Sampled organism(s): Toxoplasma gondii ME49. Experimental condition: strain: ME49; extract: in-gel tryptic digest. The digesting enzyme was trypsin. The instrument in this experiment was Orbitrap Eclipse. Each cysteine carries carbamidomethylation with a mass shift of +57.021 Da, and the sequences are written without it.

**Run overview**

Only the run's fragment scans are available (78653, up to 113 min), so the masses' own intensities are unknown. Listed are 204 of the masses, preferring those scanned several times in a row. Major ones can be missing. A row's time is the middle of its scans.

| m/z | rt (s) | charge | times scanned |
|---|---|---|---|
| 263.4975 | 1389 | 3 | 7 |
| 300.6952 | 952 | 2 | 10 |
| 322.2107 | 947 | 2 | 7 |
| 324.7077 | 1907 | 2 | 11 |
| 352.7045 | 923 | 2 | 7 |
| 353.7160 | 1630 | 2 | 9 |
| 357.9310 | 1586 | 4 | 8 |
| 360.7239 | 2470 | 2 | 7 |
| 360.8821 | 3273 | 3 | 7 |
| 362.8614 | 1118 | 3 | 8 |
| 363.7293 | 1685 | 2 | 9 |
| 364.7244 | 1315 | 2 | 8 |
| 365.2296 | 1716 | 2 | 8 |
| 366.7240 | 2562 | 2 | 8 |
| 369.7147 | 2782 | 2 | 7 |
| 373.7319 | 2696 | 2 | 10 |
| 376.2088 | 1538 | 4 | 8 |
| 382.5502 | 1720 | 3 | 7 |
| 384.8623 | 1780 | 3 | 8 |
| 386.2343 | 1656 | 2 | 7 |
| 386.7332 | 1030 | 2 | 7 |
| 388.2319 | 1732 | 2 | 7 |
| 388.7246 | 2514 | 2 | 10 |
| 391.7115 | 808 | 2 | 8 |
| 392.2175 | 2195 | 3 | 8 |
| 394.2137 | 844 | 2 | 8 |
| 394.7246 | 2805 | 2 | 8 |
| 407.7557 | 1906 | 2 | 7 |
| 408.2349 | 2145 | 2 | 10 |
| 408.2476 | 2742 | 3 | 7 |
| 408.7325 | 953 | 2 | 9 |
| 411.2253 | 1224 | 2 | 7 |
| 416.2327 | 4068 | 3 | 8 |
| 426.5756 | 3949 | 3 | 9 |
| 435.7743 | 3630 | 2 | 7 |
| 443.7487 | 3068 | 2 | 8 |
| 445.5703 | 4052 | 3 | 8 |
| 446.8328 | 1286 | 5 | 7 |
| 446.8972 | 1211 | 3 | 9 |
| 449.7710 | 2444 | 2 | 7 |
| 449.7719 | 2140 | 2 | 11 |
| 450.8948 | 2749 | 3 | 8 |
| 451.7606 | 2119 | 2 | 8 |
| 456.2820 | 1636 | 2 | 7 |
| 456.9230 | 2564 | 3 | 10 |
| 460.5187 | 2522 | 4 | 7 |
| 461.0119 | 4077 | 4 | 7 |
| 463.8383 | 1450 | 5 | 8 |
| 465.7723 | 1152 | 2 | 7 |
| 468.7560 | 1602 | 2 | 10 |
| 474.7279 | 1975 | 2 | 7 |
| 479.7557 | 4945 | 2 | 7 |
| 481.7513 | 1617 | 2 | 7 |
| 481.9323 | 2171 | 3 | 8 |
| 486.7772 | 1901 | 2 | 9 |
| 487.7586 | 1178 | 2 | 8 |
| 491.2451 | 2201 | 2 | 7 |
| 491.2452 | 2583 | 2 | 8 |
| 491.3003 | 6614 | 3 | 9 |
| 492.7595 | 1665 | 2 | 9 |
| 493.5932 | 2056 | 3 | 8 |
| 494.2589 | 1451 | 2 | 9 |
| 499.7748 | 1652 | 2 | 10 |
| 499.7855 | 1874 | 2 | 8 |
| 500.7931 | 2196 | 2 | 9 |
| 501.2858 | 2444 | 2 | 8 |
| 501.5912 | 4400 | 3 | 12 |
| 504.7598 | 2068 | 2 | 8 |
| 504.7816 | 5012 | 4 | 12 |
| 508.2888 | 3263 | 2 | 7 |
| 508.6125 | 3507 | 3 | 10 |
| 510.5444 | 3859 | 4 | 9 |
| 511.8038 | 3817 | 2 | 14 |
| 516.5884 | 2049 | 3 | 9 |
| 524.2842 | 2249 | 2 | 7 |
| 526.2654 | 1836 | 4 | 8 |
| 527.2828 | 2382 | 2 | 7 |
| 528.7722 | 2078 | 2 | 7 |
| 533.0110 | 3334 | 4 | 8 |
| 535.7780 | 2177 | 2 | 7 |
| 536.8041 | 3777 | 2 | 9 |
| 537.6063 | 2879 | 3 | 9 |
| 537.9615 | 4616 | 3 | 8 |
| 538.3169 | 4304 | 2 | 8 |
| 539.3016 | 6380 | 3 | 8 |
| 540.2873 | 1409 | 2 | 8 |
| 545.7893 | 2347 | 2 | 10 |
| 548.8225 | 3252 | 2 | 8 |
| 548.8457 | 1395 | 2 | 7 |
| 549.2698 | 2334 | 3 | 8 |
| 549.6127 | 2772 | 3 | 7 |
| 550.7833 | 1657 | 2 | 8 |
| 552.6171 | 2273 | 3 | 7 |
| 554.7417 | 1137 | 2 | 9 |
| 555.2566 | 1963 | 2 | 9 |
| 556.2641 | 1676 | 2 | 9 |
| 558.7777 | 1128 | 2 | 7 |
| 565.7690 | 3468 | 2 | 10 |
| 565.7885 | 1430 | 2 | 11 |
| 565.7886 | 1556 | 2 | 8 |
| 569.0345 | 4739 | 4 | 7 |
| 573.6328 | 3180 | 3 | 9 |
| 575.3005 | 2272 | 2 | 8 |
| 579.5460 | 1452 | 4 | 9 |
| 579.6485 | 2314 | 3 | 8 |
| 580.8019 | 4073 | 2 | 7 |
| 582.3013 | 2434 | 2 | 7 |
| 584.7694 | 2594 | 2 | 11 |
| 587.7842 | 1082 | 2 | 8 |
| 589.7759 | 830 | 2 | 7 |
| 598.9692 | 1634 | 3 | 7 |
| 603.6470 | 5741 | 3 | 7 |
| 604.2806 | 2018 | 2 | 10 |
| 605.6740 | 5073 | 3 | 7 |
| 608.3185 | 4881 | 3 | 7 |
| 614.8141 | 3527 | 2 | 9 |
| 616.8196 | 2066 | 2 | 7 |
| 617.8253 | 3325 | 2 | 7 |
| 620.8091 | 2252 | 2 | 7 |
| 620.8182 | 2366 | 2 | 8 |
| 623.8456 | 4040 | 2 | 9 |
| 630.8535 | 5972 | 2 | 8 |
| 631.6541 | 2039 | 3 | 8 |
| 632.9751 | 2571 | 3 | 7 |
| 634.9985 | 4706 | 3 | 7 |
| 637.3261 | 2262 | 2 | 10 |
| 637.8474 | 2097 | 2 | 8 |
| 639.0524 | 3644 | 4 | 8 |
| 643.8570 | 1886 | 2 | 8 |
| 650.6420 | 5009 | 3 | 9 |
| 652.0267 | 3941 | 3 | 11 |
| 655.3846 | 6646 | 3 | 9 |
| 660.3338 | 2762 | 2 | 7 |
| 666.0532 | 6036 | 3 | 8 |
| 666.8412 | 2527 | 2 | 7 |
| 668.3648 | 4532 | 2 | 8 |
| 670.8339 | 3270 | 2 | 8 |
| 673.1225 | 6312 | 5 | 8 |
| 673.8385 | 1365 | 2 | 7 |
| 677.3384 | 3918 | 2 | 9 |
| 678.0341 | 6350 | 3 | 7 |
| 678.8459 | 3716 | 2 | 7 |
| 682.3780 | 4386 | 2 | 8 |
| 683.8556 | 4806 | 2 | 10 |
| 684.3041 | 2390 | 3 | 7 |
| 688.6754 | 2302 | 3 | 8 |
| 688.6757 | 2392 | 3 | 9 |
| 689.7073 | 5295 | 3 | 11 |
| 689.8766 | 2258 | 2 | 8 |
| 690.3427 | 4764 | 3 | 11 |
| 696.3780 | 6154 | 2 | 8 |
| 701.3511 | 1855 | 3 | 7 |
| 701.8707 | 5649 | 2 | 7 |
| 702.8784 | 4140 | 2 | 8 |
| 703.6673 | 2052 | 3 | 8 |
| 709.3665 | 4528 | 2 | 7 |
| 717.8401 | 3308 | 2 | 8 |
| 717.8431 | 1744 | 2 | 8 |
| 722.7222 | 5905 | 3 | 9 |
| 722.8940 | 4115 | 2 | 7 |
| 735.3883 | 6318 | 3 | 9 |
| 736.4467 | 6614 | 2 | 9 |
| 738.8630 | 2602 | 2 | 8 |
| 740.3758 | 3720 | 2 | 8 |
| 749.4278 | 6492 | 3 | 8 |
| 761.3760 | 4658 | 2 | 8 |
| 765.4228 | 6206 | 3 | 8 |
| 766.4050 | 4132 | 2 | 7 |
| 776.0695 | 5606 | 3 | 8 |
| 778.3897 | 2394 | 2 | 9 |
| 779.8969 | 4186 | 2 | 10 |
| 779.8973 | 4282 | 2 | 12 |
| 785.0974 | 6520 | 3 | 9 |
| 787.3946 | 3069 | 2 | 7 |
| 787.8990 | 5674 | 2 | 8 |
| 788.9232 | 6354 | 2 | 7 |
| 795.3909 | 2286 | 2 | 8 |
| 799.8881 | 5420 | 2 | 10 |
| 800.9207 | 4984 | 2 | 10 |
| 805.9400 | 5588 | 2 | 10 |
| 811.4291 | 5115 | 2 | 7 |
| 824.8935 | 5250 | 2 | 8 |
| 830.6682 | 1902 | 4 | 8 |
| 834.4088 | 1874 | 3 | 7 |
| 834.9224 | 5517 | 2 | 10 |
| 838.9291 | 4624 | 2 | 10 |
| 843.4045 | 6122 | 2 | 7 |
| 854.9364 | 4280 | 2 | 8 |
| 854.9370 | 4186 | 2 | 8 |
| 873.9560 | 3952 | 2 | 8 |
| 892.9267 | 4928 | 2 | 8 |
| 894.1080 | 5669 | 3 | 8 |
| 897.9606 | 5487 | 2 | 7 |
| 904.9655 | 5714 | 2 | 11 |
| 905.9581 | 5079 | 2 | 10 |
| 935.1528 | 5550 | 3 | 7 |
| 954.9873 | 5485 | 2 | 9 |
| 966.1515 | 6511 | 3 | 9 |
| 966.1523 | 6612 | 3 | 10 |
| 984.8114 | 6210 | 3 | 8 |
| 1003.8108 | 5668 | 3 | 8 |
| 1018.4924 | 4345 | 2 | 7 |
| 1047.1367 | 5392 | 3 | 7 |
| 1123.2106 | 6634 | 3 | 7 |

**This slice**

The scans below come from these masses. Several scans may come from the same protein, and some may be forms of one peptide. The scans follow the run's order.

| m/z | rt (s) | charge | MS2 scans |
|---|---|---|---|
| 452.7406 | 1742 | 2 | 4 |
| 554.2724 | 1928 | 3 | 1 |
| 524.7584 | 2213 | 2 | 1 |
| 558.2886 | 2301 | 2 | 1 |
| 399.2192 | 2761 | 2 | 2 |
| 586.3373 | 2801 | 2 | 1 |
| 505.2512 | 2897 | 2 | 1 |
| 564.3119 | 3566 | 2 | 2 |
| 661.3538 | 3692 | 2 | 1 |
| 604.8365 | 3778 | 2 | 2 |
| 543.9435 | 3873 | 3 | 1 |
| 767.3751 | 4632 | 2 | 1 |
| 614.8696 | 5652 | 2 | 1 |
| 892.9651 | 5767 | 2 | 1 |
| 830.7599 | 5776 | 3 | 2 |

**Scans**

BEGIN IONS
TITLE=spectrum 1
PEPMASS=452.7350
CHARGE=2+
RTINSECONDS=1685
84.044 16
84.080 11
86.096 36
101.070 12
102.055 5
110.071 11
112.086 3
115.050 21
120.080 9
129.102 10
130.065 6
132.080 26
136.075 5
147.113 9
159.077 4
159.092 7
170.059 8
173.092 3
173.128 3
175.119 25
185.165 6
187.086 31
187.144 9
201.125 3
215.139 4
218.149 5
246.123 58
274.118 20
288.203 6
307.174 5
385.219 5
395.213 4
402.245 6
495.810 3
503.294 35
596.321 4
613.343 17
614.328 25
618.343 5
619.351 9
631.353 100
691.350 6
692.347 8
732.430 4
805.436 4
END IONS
Peptide matches: {"SWQTNLR": 0.99}
Peak labels:
  631.35 y5
  246.12 a2
  86.10 imm. L/I
  503.29 y4
  175.12 y1
  614.33 y5-NH3
  274.12 b2
  613.34 y5-H2O
  84.04 imm. Q-NH3
  101.07 imm. Q
  159.09 imm. W
  288.20 y2
  402.25 y3
  385.22 y3-NH3
  307.17 y5-H2O²⁺
  112.09 imm. R-NH3

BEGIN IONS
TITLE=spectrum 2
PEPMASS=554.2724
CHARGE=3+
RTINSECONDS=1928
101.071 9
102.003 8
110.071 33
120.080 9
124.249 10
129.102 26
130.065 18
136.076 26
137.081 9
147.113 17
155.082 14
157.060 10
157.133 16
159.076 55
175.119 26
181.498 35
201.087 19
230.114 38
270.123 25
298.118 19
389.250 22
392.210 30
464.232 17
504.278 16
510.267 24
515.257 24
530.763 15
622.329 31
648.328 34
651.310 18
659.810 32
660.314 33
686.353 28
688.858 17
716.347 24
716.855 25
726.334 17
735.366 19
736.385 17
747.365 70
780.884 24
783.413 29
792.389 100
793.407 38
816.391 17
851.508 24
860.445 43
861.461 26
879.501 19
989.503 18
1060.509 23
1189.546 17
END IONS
Peptide matches: {"TGAIEEAELGEEREK": 0.99}
Peak labels:
  747.37 y6
  159.08 b2
  860.45 y7
  230.11 b3
  660.31 y11²⁺ 13C
  659.81 y11²⁺
  129.10 y1-H2O
  716.86 y12²⁺ 13C
  716.35 y12²⁺
  1060.51 y9
  989.50 y8
  147.11 y1
  530.76 y9²⁺

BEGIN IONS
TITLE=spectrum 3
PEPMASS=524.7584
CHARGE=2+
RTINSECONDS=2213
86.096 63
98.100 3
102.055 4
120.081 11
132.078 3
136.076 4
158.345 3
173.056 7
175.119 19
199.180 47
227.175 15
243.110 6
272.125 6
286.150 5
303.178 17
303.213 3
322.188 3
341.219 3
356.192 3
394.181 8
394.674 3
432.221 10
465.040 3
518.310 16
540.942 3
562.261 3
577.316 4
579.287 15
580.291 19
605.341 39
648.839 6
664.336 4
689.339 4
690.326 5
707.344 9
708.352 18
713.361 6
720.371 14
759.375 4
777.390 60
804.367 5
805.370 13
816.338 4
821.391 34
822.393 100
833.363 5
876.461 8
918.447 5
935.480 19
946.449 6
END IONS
Peptide matches: {"GDVGDSPVFR": 0.99}
Peak labels:
  777.39 y7
  605.34 y5
  175.12 y1
  303.18 y5²⁺
  518.31 y4
  720.37 y6
  120.08 imm. F
  876.46 y8
  173.06 b2
  272.13 b3
  759.38 y7-H2O
  322.19 y2
Probable second peptide in the scan: LLNQFEQR [z=2] - b2 227.18, b3 341.22, y3 432.22, y4 579.29, y5 707.34, y6 821.39

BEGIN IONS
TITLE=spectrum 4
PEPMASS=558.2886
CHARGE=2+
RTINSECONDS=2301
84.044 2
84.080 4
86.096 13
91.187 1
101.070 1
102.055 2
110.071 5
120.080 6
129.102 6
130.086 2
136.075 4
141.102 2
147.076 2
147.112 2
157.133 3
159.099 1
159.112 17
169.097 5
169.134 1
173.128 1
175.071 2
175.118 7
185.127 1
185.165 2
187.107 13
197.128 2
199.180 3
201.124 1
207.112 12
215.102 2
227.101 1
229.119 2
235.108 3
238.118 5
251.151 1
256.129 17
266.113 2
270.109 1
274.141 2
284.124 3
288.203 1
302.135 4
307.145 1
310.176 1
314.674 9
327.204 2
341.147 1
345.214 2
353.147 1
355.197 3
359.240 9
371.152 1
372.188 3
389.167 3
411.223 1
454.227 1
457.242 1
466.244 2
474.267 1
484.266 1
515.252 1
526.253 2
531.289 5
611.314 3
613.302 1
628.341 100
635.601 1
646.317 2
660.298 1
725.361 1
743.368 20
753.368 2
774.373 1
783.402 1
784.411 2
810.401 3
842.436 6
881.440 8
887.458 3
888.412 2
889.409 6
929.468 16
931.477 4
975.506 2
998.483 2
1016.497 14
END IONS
Peptide matches: {"VSSVDPGDALR": 0.99}
Peak labels:
  628.34 y6
  743.37 y7
  256.13 b3-H2O
  159.11 a2
  929.47 y9
  1016.50 y10
  187.11 b2
  86.10 imm. L/I
  314.67 y6²⁺
  359.24 y3
  175.12 y1
  842.44 y8
  531.29 y5
  169.10 b2-H2O
  302.14 internal SVD
  389.17 internal SSVD
  372.19 y7²⁺
  157.13 internal AL-CO
  611.31 y6-NH3
  284.12 internal SVD-H2O
  355.20 b4-H2O
  175.07 internal SS
  274.14 b3
  147.08 internal SS-CO
  998.48 y10-H2O
  215.10 internal VD
  288.20 y2
  185.13 internal AL
  454.23 internal PGDAL
  341.15 internal PGDA
  457.24 y4-NH3
  474.27 y4
  725.36 y7-H2O
  270.11 internal DPG

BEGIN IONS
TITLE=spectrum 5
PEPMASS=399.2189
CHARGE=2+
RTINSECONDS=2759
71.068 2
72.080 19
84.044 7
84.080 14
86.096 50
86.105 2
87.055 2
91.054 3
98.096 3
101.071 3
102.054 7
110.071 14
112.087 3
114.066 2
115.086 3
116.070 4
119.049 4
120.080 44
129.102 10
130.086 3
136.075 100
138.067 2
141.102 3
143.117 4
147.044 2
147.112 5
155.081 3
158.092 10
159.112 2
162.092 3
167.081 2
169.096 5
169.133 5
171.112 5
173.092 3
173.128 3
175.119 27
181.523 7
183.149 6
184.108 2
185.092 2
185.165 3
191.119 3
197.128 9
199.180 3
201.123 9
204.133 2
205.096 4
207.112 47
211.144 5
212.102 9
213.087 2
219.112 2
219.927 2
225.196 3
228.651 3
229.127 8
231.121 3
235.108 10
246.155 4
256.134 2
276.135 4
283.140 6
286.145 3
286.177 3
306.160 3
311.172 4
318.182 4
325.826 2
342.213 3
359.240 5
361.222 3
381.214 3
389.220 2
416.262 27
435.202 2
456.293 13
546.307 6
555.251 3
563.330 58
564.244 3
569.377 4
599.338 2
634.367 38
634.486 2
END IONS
Peptide matches: {"YAFGLAR": 0.99}
Peak labels:
  136.08 imm. Y
  563.33 y5
  86.10 imm. L/I
  207.11 a2
  120.08 imm. F
  634.37 y6
  175.12 y1
  416.26 y4
  235.11 b2
  158.09 y1-NH3
  229.13 y2-NH3
  546.31 y5-NH3
  171.11 internal GL
  359.24 y3
  246.16 y2
  318.18 internal FGL
  143.12 internal GL-CO
  276.14 internal AFG
  205.10 internal FG
  191.12 internal AF-CO
  112.09 imm. R-NH3
  342.21 y3-NH3
  219.11 internal AF
  389.22 internal AFGL

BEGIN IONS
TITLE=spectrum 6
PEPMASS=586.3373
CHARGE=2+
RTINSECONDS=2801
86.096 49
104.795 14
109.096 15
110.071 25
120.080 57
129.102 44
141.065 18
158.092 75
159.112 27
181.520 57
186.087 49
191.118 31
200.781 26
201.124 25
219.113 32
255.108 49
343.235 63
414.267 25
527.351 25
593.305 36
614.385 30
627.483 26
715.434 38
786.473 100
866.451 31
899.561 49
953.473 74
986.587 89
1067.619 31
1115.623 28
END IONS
Peptide matches: {"NASLATSIAPVK": 0.99}
Peak labels:
  786.47 y8
  986.59 y10
  158.09 a2
  343.24 y3
  186.09 b2
  86.10 imm. L/I
  899.56 y9
  255.11 b3-H2O
  129.10 y1-H2O
  715.43 y7
  614.39 y6
  414.27 y4
  527.35 y5
  201.12 internal SL

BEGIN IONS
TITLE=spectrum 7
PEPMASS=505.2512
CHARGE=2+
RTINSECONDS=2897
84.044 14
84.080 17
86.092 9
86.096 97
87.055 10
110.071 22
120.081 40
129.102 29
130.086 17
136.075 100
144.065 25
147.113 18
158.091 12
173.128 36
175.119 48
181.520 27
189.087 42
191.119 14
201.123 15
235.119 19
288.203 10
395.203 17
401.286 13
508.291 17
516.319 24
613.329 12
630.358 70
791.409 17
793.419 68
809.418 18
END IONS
Peptide matches: {"DTYNDLIR": 0.99}
Peak labels:
  136.08 imm. Y
  86.10 imm. L/I
  630.36 y5
  793.42 y6
  175.12 y1
  189.09 a2
  516.32 y4
  401.29 y3
  613.33 y5-NH3
  158.09 y1-NH3
  87.06 imm. N
  288.20 y2

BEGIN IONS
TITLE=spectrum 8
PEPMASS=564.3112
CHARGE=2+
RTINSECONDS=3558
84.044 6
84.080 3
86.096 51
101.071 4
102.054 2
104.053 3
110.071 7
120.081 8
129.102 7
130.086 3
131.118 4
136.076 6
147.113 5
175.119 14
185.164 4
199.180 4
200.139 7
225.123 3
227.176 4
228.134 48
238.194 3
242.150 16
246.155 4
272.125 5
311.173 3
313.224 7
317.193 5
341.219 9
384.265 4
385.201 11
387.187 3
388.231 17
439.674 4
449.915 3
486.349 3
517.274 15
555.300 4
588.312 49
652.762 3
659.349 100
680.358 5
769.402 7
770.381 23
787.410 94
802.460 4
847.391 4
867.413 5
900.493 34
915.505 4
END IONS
Peptide matches: {"GGILQAAEAAAR": 0.99}
Peak labels:
  659.35 y7
  787.41 y8
  86.10 imm. L/I
  588.31 y6
  228.13 b3
  900.49 y9
  770.38 y8-NH3
  388.23 y4
  242.15 internal LQ
  517.27 y5
  175.12 y1
  385.20 y8-H2O²⁺
  341.22 b4
  200.14 a3
  313.22 a4
  769.40 y8-H2O
  84.04 imm. E-H2O
  317.19 y3
  272.13 internal AAE
  246.16 y2
  101.07 imm. Q
  227.18 internal IL
  199.18 internal IL-CO
  102.05 imm. E

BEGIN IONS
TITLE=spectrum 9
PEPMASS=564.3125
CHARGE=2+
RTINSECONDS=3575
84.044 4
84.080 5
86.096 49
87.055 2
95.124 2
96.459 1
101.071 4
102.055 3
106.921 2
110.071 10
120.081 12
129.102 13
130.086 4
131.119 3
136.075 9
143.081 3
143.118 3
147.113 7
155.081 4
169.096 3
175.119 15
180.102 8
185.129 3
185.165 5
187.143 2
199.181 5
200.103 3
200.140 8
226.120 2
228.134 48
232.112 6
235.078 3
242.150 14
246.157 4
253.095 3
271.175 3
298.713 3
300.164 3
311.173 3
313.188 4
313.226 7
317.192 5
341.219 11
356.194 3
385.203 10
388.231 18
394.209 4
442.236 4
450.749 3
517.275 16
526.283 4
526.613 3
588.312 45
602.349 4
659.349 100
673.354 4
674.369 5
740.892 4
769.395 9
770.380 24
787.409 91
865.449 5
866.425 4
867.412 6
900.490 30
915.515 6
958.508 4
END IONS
Same precursor as scan 8 and at about the same time. Recurring here: that scan's y2, y3, y4, y5, y6, y7, y8 and y9.
Peptide matches: {"GGILQAAEAAAR": 0.99}
Peak labels:
  659.35 y7
  787.41 y8
  86.10 imm. L/I
  228.13 b3
  588.31 y6
  900.49 y9
  770.38 y8-NH3
  388.23 y4
  517.28 y5
  175.12 y1
  242.15 internal LQ
  341.22 b4
  385.20 y8-H2O²⁺
  769.40 y8-H2O
  200.14 a3
  313.23 a4
  865.45 b10-NH3
  317.19 y3
  313.19 internal LQA
  84.04 imm. E-H2O
  246.16 y2
  394.21 y8²⁺
  101.07 imm. Q
  442.24 y9-NH3²⁺
  450.75 y9²⁺
  102.06 imm. E
  143.08 internal AA
  200.10 internal QA
  300.16 y3-NH3
  87.06 a2

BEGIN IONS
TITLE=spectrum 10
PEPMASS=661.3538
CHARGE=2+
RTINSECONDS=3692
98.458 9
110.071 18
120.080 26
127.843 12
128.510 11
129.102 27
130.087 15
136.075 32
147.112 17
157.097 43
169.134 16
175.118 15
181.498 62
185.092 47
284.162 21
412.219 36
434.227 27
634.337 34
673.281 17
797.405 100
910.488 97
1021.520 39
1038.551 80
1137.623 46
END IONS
Peptide matches: {"SPVQLYSLTGEK": 0.99}
Peak labels:
  797.41 y7
  910.49 y8
  1038.55 y9
  185.09 b2
  1137.62 y10
  157.10 a2
  1021.52 y9-NH3
  412.22 b4
  634.34 y6
  136.08 imm. Y
  129.10 y1-H2O
  434.23 y4
  284.16 b3
  147.11 y1
  130.09 y1-NH3

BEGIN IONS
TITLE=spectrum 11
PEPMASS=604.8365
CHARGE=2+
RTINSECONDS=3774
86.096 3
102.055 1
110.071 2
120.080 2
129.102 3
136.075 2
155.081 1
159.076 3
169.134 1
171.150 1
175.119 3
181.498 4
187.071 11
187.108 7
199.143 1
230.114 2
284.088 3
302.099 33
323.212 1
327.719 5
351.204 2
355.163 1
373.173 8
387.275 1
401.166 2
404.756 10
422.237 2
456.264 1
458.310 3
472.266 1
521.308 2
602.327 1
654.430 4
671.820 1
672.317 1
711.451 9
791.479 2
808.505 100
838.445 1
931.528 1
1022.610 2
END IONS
Peptide matches: {"GEDVPGPVAVLR": 0.99}
Peak labels:
  808.51 y8
  302.10 b3
  187.07 b2
  404.76 y8²⁺
  711.45 y7
  373.17 a4
  327.72 y6²⁺
  654.43 y6
  159.08 a2
  175.12 y1
  86.10 imm. L/I
  284.09 b3-H2O
  458.31 y4
  791.48 y8-NH3
  1022.61 y10
  521.31 internal PGPVAV
  401.17 b4
  422.24 internal PGPVA
  351.20 internal VPGP
  387.28 y3
  155.08 internal PG
  102.06 imm. E

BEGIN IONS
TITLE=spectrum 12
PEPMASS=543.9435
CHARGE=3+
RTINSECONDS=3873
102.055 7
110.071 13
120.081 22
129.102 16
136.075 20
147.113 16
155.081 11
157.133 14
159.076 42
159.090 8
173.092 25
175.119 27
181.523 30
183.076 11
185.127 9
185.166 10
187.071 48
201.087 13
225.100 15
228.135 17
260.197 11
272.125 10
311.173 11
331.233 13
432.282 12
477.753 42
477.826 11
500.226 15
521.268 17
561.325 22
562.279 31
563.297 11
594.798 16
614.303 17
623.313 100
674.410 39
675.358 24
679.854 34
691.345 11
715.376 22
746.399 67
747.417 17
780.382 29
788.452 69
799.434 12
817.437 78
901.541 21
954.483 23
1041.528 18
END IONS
Peptide matches: {"EAALGFSHAALNCLR": 0.99}
Peak labels:
  623.31 y11²⁺
  817.44 y7
  746.40 y6
  477.75 y8²⁺
  679.85 y12²⁺
  562.28 y4
  175.12 y1
  173.09 a2
  675.36 y5
  954.48 y8
  715.38 y13²⁺
  120.08 imm. F
  1041.53 y9
  228.14 internal LN
  614.30 y11-H2O²⁺
  521.27 y9²⁺
  594.80 y10²⁺
  225.10 internal SH
  157.13 internal AL-CO
  110.07 imm. H
  201.09 b2
  183.08 b2-H2O
  272.13 b3
  185.13 internal AL
  102.06 a1

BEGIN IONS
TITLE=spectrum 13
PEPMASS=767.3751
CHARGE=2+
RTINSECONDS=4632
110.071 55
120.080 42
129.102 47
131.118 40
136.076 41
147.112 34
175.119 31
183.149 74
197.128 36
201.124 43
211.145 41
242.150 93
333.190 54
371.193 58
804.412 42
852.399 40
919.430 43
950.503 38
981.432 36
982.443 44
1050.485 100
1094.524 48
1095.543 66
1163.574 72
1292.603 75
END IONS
Peptide matches: {"LQELMDSLDDNLK": 0.99}
Peak labels:
  1050.49 y9
  242.15 b2
  1292.60 y11
  1163.57 y10
  371.19 b3
  129.10 y1-H2O
  919.43 y8
  201.12 internal SL
  804.41 y7
  147.11 y1

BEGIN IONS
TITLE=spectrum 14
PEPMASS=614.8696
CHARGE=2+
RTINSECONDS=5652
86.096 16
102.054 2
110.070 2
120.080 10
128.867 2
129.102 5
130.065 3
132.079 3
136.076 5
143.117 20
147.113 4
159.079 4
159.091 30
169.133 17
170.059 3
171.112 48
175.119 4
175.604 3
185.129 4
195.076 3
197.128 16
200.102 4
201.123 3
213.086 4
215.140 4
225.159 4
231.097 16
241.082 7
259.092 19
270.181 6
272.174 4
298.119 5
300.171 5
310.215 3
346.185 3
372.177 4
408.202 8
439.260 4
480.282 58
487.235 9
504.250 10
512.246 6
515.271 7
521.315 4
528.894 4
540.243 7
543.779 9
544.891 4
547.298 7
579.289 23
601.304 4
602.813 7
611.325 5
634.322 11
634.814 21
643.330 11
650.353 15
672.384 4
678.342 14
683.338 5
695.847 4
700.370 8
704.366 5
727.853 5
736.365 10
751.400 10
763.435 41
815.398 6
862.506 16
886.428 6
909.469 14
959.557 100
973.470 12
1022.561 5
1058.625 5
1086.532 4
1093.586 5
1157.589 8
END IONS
Peptide matches: {"AVVPVIENFLK": 0.99}
Peak labels:
  959.56 y8
  480.28 y8²⁺
  171.11 b2
  763.44 y6
  143.12 a2
  169.13 internal VP-CO
  197.13 internal VP
  86.10 imm. L/I
  862.51 y7
  650.35 y5
  120.08 imm. F
  700.37 internal PVIENF
  270.18 b3
  1058.63 y9
  129.10 y1-H2O
  147.11 y1
  521.32 y4
  310.22 internal PVI
  102.05 imm. E
Probable second peptide in the scan: EELWQALSAHVAM[Oxidation]WR [z=3] - y1 175.12, b2 259.09, b3 372.18, y5 678.34, y6 815.40, y8 973.47, y10 1157.59

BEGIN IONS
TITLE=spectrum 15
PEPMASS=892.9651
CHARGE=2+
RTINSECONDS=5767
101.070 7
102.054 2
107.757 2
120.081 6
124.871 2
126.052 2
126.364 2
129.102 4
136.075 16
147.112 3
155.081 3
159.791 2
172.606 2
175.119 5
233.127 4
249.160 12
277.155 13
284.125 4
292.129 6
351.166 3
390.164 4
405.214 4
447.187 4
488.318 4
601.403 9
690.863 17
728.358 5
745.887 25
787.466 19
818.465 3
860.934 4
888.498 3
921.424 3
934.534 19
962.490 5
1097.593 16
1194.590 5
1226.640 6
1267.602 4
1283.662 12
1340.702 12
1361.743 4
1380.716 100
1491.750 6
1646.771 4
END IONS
Peptide matches: {"IYQPGEYFGEISILR": 0.99}
Peak labels:
  1380.72 y12
  745.89 y13-H2O²⁺
  787.47 y7
  934.53 y8
  690.86 y12²⁺
  1097.59 y9
  136.08 imm. Y
  277.16 b2
  249.16 a2
  1283.66 y11
  601.40 y5
  101.07 imm. Q
  1491.75 y13-NH3
  120.08 imm. F
  1226.64 y10
  292.13 internal YQ
  175.12 y1
  447.19 internal PGEY
  284.13 internal PGE
  405.21 b3
  488.32 y4
  155.08 internal PG
  102.05 imm. E

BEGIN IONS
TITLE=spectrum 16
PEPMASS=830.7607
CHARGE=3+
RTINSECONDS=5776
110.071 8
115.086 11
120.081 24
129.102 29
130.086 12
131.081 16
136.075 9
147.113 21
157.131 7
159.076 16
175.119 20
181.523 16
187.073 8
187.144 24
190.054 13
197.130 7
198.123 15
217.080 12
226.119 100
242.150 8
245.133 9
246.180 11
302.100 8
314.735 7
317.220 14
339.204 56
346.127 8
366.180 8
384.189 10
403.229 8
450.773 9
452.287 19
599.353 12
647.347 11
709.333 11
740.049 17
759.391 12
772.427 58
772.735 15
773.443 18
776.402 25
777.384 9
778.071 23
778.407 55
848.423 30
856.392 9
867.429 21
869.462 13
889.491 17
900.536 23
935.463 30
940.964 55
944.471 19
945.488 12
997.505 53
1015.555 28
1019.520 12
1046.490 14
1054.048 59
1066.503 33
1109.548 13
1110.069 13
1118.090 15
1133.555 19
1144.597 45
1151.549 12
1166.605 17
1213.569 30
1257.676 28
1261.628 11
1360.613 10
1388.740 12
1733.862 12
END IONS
Peptide matches: {"SAPQLLFSEEMLEDKPNPFAVK": 0.99}
Peak labels:
  226.12 internal PQ
  1054.05 y18²⁺
  772.43 y7
  339.20 internal PQL
  778.41 y20³⁺ 13C
  940.96 y16²⁺
  997.51 y17²⁺
  1144.60 y10
  129.10 y1-H2O
  1015.56 y9
  1257.68 y11
  120.08 imm. F
  778.07 y20³⁺
  900.54 y8
  867.43 y15²⁺
  147.11 y1
  452.29 internal PQLL
  1166.61 y20²⁺
  131.08 a2
  159.08 b2
  1118.09 y19²⁺
  198.12 internal PQ-CO
  317.22 y3
  1109.55 y19-NH3²⁺
  1388.74 y12
  130.09 y1-NH3
  759.39 y13²⁺
  1733.86 y15
  246.18 y2
  384.19 b4
  450.77 y8²⁺
  245.13 internal ML
  346.13 internal SEE
  242.15 internal QL
  366.18 b4-H2O

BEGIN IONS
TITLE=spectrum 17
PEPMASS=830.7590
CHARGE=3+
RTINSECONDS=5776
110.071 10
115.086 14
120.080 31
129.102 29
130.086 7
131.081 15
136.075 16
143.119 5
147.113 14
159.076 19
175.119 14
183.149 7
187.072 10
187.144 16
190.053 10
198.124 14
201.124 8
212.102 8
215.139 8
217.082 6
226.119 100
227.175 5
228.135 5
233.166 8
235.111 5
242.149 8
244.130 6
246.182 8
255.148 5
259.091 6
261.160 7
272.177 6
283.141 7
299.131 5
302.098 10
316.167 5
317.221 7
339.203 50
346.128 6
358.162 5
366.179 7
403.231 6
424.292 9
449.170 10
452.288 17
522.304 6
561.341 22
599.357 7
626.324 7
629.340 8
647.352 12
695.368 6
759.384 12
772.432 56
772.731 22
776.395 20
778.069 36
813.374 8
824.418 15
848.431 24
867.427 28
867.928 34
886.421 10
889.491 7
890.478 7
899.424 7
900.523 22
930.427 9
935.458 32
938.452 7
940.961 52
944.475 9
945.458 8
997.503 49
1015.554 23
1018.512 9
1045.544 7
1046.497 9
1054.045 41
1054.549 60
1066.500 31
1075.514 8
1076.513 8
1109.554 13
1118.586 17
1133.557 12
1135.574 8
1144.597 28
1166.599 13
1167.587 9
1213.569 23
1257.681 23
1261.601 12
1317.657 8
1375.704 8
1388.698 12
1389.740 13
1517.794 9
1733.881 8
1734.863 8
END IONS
Same precursor as scan 16 and at about the same time. Recurring here: that scan's y11, y13²⁺, y15²⁺, y16²⁺, y17²⁺, y18²⁺, y20²⁺ and y20³⁺.
Peptide matches: {"SAPQLLFSEEMLEDKPNPFAVK": 0.99}
Peak labels:
  1054.55 y18²⁺ 13C
  772.43 y7
  940.96 y16²⁺
  339.20 internal PQL
  997.50 y17²⁺
  1054.05 y18²⁺
  778.07 y20³⁺
  867.93 y15²⁺ 13C
  120.08 imm. F
  129.10 y1-H2O
  867.43 y15²⁺
  1144.60 y10
  1257.68 y11
  1015.55 y9
  900.52 y8
  561.34 y5
  159.08 b2
  452.29 internal PQLL
  131.08 a2
  147.11 y1
  1166.60 y20²⁺
  1109.55 y19-NH3²⁺
  759.38 y13²⁺
  1388.70 y12
  1517.79 y13
  246.18 y2
  629.34 y11²⁺
  366.18 b4-H2O
  130.09 y1-NH3
  899.42 b16-H2O²⁺
  599.36 internal PQLLF
  1045.54 y18-NH3²⁺
  317.22 y3
  358.16 internal LED
  316.17 internal PFA
  228.14 a3

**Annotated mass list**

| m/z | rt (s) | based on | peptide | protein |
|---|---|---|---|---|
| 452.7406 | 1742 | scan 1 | SWQTNLR | Cyclic nucleotide-binding domain-containing protein (S8EN17) |
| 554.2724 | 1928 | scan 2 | TGAIEEAELGEEREK | Cyclic nucleotide-binding domain-containing protein (S8EN17) |
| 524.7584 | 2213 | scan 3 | GDVGDSPVFR | Cyclic nucleotide-binding domain-containing protein (S8EN17) |
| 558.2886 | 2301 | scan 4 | VSSVDPGDALR | Cyclic nucleotide-binding domain-containing protein (S8EN17) |
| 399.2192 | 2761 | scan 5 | YAFGLAR | Cyclic nucleotide-binding domain-containing protein (S8EN17) |
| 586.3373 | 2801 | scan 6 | NASLATSIAPVK | Cyclic nucleotide-binding domain-containing protein (S8EN17) |
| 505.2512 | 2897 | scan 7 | DTYNDLIR | Cyclic nucleotide-binding domain-containing protein (S8EN17) |
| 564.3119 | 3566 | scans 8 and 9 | GGILQAAEAAAR | Cyclic nucleotide-binding domain-containing protein (S8EN17) |
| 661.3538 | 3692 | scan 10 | SPVQLYSLTGEK | Cyclic nucleotide-binding domain-containing protein (S8EN17) |
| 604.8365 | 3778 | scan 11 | GEDVPGPVAVLR | Cyclic nucleotide-binding domain-containing protein (S8EN17) |
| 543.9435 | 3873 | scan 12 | EAALGFSHAALNCLR | Cyclic nucleotide-binding domain-containing protein (S8EN17) |
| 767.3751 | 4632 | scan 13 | LQELMDSLDDNLK | Cyclic nucleotide-binding domain-containing protein (S8EN17) |
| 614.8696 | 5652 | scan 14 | AVVPVIENFLK | Cyclic nucleotide-binding domain-containing protein (S8EN17) |
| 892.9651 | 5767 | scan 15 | IYQPGEYFGEISILR | Cyclic nucleotide-binding domain-containing protein (S8EN17) |
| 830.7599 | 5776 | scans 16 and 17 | SAPQLLFSEEMLEDKPNPFAVK | Cyclic nucleotide-binding domain-containing protein (S8EN17) |

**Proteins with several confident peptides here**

- Scans 1, 2, 3, 4, 5, 6, 7, 8, 9, 10, 11, 12, 13, 14, 15, 16 and 17: 15 peptides of Cyclic nucleotide-binding domain-containing protein (TGME49_219070, S8EN17). These scans cover residues 134-140, 165-186, 207-219, 314-320, 349-360, 446-456, 490-504, 584-598, 976-987, 1318-1339, 1447-1461, 1668-1679, 2435-2442 and 2450-2460 of its 2720 residues.